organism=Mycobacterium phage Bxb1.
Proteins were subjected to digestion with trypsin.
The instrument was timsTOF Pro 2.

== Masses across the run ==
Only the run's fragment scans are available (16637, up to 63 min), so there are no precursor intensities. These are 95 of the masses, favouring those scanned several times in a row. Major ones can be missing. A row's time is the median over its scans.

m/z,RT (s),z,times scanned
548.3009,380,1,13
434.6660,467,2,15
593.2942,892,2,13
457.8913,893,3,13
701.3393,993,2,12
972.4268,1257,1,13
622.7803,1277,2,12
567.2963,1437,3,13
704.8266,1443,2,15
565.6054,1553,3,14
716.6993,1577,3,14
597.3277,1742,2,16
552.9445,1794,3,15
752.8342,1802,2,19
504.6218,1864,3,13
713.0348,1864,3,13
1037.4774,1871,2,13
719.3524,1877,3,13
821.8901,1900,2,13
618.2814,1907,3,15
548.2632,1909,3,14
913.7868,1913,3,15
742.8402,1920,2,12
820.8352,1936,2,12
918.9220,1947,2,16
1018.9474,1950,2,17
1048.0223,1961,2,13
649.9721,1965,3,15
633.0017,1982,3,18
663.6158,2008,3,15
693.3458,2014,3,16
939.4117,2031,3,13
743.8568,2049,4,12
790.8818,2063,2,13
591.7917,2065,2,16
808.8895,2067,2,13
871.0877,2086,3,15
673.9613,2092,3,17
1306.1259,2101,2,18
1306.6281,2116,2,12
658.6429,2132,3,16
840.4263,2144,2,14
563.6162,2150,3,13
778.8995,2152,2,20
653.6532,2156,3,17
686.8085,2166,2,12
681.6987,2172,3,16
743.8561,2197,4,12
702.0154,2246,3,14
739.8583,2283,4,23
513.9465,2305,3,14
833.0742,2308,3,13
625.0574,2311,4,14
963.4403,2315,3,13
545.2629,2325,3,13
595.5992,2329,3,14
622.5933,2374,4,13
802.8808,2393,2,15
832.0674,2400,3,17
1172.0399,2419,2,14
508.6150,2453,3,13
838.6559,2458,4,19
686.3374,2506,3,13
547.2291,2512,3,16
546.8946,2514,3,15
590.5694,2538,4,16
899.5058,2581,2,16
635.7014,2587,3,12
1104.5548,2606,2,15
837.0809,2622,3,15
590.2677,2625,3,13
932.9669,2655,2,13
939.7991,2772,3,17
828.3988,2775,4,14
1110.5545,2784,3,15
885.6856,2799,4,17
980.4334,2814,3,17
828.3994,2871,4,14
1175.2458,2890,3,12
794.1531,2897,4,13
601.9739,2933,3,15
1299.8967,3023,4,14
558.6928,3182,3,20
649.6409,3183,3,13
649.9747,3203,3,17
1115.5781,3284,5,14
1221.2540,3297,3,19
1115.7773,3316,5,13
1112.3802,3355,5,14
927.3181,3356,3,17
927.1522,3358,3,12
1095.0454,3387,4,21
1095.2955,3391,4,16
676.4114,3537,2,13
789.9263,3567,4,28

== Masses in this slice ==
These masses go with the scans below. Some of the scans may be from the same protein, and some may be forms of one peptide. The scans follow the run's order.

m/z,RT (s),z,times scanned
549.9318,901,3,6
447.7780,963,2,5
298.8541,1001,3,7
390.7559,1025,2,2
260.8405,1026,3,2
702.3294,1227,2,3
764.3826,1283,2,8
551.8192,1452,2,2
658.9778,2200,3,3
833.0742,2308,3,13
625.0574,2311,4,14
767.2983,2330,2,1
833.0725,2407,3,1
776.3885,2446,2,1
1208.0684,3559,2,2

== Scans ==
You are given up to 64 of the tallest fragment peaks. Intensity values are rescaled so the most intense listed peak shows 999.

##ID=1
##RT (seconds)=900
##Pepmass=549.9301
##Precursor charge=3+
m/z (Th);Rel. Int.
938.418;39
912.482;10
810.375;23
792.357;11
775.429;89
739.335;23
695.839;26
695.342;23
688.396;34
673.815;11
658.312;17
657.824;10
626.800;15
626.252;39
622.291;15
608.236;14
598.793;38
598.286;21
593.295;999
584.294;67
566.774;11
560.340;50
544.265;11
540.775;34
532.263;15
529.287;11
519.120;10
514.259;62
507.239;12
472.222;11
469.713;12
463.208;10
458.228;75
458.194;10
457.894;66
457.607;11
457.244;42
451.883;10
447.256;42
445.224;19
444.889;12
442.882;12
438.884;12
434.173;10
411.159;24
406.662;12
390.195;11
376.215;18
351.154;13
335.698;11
Best hit: no peptide assigned

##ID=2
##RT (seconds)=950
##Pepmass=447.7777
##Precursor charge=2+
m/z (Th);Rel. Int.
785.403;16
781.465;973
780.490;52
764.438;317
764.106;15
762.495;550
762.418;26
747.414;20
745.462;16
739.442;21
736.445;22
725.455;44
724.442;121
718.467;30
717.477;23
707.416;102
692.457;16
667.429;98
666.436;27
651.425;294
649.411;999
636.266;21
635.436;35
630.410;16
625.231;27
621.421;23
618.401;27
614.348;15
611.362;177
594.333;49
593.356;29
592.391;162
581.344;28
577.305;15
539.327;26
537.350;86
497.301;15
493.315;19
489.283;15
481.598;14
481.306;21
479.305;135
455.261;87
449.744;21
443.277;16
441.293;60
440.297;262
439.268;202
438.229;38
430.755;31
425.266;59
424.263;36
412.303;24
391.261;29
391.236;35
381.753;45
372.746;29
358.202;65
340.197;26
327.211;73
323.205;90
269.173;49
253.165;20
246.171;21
Best hit: LGIRPPKN (99%)
From: Tail terminator (18, Q9B0A3)
Explained peaks: 781.465 y7+, 762.495 b7+, 764.438 y7-NH3+, 440.297 b4+, 439.268 p-NH3++, 611.362 y5+, 479.305 RPPK internal, 724.442 y6+, 707.416 y6-NH3+, 323.205 PPK internal, 455.261 y4+, 537.350 b5+, 327.211 GIR internal, 358.202 y3+, 594.333 y5-NH3+, 381.753 b7++, 438.229 y4-NH3+, 424.263 GIRP internal, 391.236 y7++, 372.746 b7-H2O++, 340.197 y3-H2O+, 412.303 a4+, 745.462 b7-NH3+

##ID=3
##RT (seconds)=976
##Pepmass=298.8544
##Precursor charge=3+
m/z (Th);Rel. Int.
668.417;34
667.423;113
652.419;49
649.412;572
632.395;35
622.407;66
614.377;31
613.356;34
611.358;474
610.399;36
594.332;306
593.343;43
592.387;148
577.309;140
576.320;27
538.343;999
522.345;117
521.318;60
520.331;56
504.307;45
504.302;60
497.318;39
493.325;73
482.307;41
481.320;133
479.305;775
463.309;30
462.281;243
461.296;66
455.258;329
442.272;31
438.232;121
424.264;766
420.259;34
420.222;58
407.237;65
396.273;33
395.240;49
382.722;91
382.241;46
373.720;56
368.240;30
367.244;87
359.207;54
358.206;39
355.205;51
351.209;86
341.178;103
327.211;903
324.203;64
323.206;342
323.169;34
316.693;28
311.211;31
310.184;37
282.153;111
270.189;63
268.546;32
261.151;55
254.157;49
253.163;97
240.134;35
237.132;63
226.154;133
Same neutral mass as scan 2, in a different charge state and at about the same time. Shared peaks include scan 2's y3+, y4+ and y5+.
Best hit: LGIRPPKN (98%)
From: Tail terminator (18, Q9B0A3)
Explained peaks: 611.358 y5+, 455.258 y4+, 594.332 y5-NH3+, 438.232 y4-NH3+, 341.178 y3-NH3+, 382.722 y7-NH3++, 520.331 b5-NH3+, 261.151 y2+, 358.206 y3+

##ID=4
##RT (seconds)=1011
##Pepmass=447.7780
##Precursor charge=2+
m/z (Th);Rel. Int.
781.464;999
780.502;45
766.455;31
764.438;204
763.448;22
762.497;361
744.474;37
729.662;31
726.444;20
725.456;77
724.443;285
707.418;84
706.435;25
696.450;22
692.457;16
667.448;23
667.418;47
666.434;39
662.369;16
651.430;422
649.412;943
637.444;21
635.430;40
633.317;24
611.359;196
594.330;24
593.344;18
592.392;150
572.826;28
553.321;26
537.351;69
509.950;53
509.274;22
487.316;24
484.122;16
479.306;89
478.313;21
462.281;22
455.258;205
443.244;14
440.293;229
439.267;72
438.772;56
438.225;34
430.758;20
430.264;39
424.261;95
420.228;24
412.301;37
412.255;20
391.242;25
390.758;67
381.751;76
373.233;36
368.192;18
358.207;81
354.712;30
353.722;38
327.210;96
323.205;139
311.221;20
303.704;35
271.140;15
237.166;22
The same neutral mass as scan 3, in a different charge state. Shared peaks include that scan's y3+, y4+ and y5+.
Best hit: LGIRPPKN (99%)
From: Tail terminator (18, Q9B0A3)
Explained peaks: 781.464 y7+, 762.497 b7+, 724.443 y6+, 440.293 b4+, 455.258 y4+, 764.438 y7-NH3+, 611.359 y5+, 323.205 PPK internal, 327.210 GIR internal, 479.306 RPPK internal, 707.418 y6-NH3+, 358.207 y3+, 381.751 b7++, 439.267 p-NH3++, 537.351 b5+, 438.772 p-H2O++, 412.301 a4+, 594.330 y5-NH3+

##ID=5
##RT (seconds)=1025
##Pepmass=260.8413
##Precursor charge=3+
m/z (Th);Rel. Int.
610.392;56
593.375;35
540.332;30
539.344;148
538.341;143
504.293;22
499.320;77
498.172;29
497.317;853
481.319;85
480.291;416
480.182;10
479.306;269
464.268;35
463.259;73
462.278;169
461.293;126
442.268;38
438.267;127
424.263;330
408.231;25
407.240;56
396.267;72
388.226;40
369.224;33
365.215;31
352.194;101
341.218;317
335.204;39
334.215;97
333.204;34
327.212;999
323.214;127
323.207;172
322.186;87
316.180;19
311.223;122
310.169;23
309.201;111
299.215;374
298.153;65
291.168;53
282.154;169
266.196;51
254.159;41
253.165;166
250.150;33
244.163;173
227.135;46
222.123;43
Compared with scan 2, the neutral mass is about 114.04 Da lighter. Moved by the same mass, divided by the ion's charge: scan 2's y3+ to 244.163 (y2+ here), y4+ to 341.218 (y3+ here), y5+ to 497.317 (y4+ here), y6+ to 610.392 (y5+ here), y7++ to 334.215 (y6++ here).
Best hit: LGIRPPK (99%)
From: Tail terminator (18, Q9B0A3)
Explained peaks: 327.212 GIR internal, 497.317 y4+, 480.291 y4-NH3+, 424.263 GIRP internal, 341.218 y3+, 479.306 y4-H2O+, 244.163 y2+, 323.207 y3-H2O+, 334.215 y6++, 610.392 y5+, 227.135 y2-NH3+, 593.375 y5-NH3+

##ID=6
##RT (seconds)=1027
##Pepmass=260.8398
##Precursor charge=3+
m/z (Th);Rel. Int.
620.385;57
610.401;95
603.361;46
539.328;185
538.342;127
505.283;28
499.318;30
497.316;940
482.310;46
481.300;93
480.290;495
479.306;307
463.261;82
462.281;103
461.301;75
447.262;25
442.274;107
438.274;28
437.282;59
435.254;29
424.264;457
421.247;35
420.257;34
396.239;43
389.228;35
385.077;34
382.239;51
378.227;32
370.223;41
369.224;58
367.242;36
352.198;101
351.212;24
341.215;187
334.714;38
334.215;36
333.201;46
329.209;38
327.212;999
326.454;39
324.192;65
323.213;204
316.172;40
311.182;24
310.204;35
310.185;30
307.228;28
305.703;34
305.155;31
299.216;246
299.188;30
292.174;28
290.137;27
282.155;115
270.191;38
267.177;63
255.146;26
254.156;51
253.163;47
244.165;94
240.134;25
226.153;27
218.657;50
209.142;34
Same precursor as scan 5 and at about the same time. Recurring here: scan 5's y2+, y3+, y4+, y5+ and y6++.
Best hit: LGIRPPK (98%)
From: Tail terminator (18, Q9B0A3)
Explained peaks: 327.212 GIR internal, 497.316 y4+, 480.290 y4-NH3+, 424.264 GIRP internal, 479.306 y4-H2O+, 341.215 y3+, 610.401 y5+, 244.165 y2+, 324.192 y3-NH3+, 367.242 IRP internal, 334.215 y6++, 305.703 y5++, 226.153 y2-H2O+, 351.212 RPP internal

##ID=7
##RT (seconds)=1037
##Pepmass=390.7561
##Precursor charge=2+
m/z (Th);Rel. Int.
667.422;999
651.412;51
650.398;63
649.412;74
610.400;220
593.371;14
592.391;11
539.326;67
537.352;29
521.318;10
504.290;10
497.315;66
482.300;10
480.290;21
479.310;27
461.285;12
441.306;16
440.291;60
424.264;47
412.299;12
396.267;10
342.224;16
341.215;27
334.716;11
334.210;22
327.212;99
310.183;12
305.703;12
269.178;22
Same neutral mass as scan 6, in a different charge state and at about the same time. Recurring here: scan 6's y3+, y4+, y5+, y5++ and y6++.
Best hit: LGIRPPK (99%)
From: Tail terminator (18, Q9B0A3)
Explained peaks: 667.422 y6+, 610.400 y5+, 327.212 GIR internal, 497.315 y4+, 650.398 y6-NH3+, 440.291 b4+, 424.264 GIRP internal, 537.352 b5+, 341.215 y3+, 269.178 b5++, 334.210 y6++, 480.290 y4-NH3+, 593.371 y5-NH3+, 412.299 a4+, 305.703 y5++

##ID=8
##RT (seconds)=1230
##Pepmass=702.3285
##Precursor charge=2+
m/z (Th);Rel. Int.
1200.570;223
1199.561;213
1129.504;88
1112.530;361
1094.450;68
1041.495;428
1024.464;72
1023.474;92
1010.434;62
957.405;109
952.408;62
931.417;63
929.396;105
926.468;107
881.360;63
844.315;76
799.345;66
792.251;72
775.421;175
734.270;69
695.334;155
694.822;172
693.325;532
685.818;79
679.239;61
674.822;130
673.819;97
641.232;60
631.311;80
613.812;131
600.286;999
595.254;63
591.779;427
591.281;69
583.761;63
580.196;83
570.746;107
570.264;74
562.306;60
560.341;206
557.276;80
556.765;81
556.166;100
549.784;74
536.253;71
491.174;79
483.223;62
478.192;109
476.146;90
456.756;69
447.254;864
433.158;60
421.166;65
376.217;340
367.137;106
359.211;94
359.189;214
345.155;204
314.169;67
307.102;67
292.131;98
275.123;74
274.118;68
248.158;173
Best hit: unidentified

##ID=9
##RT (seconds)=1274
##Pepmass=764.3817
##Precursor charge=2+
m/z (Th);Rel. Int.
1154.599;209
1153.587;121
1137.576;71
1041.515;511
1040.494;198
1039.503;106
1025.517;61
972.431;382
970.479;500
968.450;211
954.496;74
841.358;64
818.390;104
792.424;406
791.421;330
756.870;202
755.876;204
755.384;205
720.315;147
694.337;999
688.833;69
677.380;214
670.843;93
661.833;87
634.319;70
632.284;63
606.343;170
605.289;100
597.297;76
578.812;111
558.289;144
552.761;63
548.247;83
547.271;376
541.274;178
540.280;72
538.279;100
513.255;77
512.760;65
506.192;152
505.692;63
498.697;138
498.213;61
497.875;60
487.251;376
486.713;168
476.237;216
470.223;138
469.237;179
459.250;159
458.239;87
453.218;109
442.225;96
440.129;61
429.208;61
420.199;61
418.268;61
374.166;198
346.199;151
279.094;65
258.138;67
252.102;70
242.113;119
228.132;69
Best hit: unidentified

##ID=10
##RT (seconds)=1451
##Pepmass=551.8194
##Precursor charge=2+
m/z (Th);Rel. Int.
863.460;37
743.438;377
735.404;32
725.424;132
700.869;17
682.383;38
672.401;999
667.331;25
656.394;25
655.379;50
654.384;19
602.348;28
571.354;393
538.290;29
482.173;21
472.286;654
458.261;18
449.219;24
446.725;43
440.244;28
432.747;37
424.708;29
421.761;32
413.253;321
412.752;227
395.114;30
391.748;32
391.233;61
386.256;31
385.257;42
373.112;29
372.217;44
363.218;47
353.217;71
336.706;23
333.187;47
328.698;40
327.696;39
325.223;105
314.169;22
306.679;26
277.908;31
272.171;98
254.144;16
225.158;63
Best hit: FDLRVSIRP (90%)
From: Complement C3 (C3, Q2UVX4, Bos taurus), a common contaminant
Explained peaks: 472.286 y4+, 571.354 y5+, 272.171 y2+, 385.257 y3+

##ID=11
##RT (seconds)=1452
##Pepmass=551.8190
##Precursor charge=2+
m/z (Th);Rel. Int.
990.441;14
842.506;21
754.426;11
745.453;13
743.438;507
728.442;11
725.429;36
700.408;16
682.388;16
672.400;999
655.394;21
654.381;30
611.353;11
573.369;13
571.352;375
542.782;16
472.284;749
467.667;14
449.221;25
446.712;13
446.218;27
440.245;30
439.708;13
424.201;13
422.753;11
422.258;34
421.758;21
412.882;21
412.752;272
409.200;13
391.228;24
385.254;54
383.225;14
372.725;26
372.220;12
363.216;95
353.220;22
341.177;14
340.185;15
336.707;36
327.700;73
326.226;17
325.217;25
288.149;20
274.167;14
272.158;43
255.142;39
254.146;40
Best hit: no reliable match

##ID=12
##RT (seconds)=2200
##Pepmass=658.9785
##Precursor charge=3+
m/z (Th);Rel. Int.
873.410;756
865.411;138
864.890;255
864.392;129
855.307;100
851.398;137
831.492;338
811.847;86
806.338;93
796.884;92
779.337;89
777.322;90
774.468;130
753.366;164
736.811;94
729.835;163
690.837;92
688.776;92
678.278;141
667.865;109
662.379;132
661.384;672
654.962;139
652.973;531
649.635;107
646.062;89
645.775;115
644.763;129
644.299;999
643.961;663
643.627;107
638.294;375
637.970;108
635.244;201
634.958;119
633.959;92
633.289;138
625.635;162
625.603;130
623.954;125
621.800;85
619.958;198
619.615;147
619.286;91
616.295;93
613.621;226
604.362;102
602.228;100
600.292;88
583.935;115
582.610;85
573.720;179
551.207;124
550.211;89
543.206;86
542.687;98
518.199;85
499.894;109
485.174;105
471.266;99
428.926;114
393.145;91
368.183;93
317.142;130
Best hit: unknown

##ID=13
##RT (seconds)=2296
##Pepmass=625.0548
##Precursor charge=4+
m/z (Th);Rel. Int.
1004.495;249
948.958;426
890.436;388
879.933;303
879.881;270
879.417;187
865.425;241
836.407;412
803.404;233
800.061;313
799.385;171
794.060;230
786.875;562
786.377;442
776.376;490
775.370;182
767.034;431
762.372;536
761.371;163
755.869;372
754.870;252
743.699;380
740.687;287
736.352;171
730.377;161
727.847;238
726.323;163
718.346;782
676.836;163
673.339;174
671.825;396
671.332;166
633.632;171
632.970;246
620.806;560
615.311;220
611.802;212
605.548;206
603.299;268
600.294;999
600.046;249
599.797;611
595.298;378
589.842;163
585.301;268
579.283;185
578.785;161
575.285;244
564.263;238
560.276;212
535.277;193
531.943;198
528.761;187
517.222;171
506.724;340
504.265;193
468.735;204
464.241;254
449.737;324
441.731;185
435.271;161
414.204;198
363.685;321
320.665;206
Best hit: TPAGYLHSVTETLGASHGPSPFDR (90%)
From: Tail terminator (18, Q9B0A3)
Explained peaks: 718.346 y6+, 599.797 y23++++, 786.875 y15++ M+1, 620.806 y12++, 786.377 y15++, 767.034 y22+++, 890.436 b18++, 585.301 b6-H2O+, 603.299 y5-H2O+, 600.046 y23++++ M+1, 1004.495 y19++, 564.263 y11++, 611.802 y12-H2O++, 414.204 b8++, 879.417 y17++, 579.283 b11++ M+1, 775.370 y7+, 799.385 y23+++, 671.332 y13++, 676.836 b13-H2O++, 578.785 b11++

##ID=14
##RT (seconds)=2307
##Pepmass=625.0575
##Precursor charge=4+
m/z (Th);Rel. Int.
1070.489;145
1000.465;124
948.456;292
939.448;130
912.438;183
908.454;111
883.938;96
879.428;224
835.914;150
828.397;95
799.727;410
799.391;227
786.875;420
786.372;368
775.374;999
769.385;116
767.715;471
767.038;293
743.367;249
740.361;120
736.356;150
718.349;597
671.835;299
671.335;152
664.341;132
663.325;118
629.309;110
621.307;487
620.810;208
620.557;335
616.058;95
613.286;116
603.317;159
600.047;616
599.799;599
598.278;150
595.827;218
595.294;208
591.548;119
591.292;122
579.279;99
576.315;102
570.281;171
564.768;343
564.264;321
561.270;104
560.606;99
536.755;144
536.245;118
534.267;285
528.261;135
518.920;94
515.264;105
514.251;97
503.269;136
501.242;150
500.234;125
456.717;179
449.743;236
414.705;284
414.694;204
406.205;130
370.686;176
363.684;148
Same precursor as scan 13 and at about the same time. The peaks in common include scan 13's y11++, y12++, y13++, y15++, y17++, y22+++, y23+++ and y23++++.
Best hit: TPAGYLHSVTETLGASHGPSPFDR (99%)
From: Tail terminator (18, Q9B0A3)
Explained peaks: 775.374 y7+, 600.047 y23++++ M+1, 599.799 y23++++, 718.349 y6+, 621.307 y5+, 786.875 y15++ M+1, 799.727 y23+++ M+1, 786.372 y15++, 564.768 y11++ M+1, 620.557 p-H2O++++, 564.264 y11++, 767.038 y22+++, 534.267 y4+, 743.367 y21+++, 799.391 y23+++, 879.428 y17++, 620.810 y12++, 912.438 y8+, 456.717 y8++, 370.686 b7++, 603.317 b6+, 671.335 y13++, 501.242 YLHS internal, 835.914 y16++, 1070.489 y10+, 939.448 y18-NH3++, 500.234 y9++, 740.361 b7+, 908.454 b9-H2O+, 629.309 b12++

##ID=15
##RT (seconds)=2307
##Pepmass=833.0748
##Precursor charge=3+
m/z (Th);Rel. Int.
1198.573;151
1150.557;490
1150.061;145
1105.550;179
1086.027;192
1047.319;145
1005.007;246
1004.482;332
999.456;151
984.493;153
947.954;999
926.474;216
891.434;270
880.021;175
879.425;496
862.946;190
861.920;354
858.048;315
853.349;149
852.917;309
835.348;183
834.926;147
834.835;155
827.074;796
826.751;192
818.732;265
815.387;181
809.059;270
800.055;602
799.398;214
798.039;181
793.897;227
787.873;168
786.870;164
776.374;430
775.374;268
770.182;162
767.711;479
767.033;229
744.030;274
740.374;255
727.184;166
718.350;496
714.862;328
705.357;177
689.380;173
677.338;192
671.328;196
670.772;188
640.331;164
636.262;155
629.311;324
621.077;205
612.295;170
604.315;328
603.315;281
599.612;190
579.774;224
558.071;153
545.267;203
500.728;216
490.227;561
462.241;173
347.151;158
The same neutral mass as scan 14, at another charge and at about the same time. The peaks in common include that scan's b6+, b7+, b12++, y6+, y7+, y13++ and y17++.
Best hit: TPAGYLHSVTETLGASHGPSPFDR (99%)
From: Tail terminator (18, Q9B0A3)
Explained peaks: 947.954 y18++, 827.074 p-H2O+++, 490.227 b5+, 718.350 y6+, 879.425 y17++, 861.920 b17++, 1004.482 y19++, 629.311 b12++, 852.917 b17-H2O++, 603.315 b6+, 775.374 y7+, 740.374 b7+, 926.474 b9+, 671.328 y13++, 1086.027 y20++, 1105.550 y21-H2O++, 705.357 b14-H2O++, 612.295 y12-NH3++, 999.456 y9+, 1198.573 y23++, 1150.061 y22++

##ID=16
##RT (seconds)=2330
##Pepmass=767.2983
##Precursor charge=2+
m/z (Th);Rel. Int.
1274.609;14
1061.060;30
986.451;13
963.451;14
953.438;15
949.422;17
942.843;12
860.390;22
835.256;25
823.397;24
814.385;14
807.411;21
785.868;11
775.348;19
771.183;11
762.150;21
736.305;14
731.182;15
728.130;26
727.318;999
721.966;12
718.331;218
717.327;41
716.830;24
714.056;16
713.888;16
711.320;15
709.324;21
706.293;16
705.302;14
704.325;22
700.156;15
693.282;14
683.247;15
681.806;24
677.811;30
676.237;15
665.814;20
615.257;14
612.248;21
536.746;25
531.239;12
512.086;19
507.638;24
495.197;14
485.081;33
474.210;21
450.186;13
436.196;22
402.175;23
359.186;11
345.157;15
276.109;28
Best hit: unknown

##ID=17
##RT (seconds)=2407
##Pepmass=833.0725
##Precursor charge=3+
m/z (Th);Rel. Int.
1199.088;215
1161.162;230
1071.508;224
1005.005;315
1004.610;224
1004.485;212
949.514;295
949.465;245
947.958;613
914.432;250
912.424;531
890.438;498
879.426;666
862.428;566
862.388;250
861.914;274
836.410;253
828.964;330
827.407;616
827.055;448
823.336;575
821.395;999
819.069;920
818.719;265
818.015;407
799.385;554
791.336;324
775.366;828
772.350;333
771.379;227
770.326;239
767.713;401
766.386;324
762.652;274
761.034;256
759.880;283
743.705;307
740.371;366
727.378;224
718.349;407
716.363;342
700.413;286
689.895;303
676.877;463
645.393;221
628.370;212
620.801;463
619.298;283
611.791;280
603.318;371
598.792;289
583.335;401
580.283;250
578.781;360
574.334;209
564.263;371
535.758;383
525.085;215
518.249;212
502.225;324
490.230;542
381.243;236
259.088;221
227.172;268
The same neutral mass as scan 14, at another charge, but 2 min later. Recurring here: scan 14's b7+, y6+, y7+, y8+, y11++, y12++, y17++ and y23+++.
Best hit: TPAGYLHSVTETLGASHGPSPFDR (85%)
From: Tail terminator (18, Q9B0A3)
Explained peaks: 775.366 y7+, 879.426 y17++, 827.407 b8+, 947.958 y18++, 799.385 y23+++, 490.230 b5+, 912.424 y8+, 890.438 b18++, 620.801 y12++, 718.349 y6+, 535.758 y10++, 564.263 y11++, 603.318 b6+, 740.371 b7+, 578.781 b11++, 611.791 y12-H2O++, 861.914 b17++, 1004.485 y19++

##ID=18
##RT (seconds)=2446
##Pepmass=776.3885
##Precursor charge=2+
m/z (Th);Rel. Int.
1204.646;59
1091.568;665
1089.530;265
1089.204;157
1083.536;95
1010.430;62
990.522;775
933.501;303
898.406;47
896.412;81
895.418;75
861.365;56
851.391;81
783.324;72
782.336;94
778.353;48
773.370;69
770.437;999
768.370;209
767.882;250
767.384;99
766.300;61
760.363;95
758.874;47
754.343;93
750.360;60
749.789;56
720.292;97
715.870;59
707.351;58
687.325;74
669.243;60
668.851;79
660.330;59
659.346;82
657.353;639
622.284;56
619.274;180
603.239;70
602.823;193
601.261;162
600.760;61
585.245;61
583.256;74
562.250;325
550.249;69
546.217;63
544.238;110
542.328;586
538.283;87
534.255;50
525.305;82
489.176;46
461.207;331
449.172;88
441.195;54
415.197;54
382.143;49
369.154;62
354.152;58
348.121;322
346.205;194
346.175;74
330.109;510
Best hit: DTMLTGYLDPVQAK (75%)
Explained peaks: 770.437 y7+, 990.522 y9+, 1091.568 y10+, 657.353 y6+, 542.328 y5+, 330.109 b3-H2O+, 461.207 b4+, 562.250 b5+, 348.121 b3+, 933.501 y8+, 346.205 y3+, 619.274 b6+, 601.261 b6-H2O+, 544.238 b5-H2O+, 767.384 p-H2O++, 782.336 b7+, 754.343 a7+, 525.305 y5-NH3+, 659.346 y12-H2O++, 895.418 b8+, 1204.646 y11+, 534.255 a5+

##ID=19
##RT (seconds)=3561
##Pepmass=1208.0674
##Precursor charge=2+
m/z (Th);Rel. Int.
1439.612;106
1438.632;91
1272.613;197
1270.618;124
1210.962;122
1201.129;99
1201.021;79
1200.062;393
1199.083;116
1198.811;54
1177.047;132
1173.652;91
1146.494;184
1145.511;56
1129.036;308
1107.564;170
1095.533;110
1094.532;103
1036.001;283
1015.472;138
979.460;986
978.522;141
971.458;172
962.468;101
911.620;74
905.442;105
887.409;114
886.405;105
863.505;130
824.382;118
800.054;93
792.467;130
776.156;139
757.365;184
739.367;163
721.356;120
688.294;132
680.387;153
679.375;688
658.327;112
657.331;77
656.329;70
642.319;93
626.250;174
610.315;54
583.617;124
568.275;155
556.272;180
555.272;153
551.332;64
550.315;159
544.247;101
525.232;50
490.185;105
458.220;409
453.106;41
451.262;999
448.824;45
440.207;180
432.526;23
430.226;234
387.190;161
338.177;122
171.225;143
Best hit: SAADLPTTEQMYEDALEVLYR (99%)
From: Tail terminator (18, Q9B0A3)
Explained peaks: 451.262 y3+, 979.460 y16++, 679.375 y5+, 458.220 b5+, 1129.036 y19++, 1036.001 y17++, 430.226 a5+, 757.365 b8+, 440.207 b5-H2O+, 1107.564 y9+, 739.367 b8-H2O+, 555.272 b6+, 978.522 y8+, 688.294 PTTEQM internal, 792.467 y6+, 863.505 y7+, 1270.618 y10+, 338.177 y2+, 1199.083 p-H2O++, 887.409 b9+ M+1, 886.405 b9+, 656.329 b7+, 1145.511 b11+

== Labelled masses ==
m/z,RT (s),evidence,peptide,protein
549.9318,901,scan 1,not assigned,-
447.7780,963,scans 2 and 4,LGIRPPKN,Tail terminator (Q9B0A3)
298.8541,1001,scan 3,LGIRPPKN,Tail terminator (Q9B0A3)
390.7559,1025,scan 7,LGIRPPK,Tail terminator (Q9B0A3)
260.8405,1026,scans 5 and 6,LGIRPPK,Tail terminator (Q9B0A3)
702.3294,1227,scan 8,not assigned,-
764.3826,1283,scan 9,not assigned,-
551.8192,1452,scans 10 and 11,FDLRVSIRP,"C3 of Bos taurus, a contaminant"
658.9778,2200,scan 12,not assigned,-
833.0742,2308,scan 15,TPAGYLHSVTETLGASHGPSPFDR,Tail terminator (Q9B0A3)
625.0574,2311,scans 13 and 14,TPAGYLHSVTETLGASHGPSPFDR,Tail terminator (Q9B0A3)
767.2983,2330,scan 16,not assigned,-
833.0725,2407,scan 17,TPAGYLHSVTETLGASHGPSPFDR,Tail terminator (Q9B0A3)
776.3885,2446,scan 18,DTMLTGYLDPVQAK (uncertain),-
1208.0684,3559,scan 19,SAADLPTTEQMYEDALEVLYR,Tail terminator (Q9B0A3)

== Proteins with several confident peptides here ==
- Scans 2, 3, 4, 5, 6, 7, 13, 14, 15, 17 and 19: 4 peptides of Tail terminator (18, Q9B0A3). These scans cover residues 80-100, 108-131 and 141-148 of its 148 residues.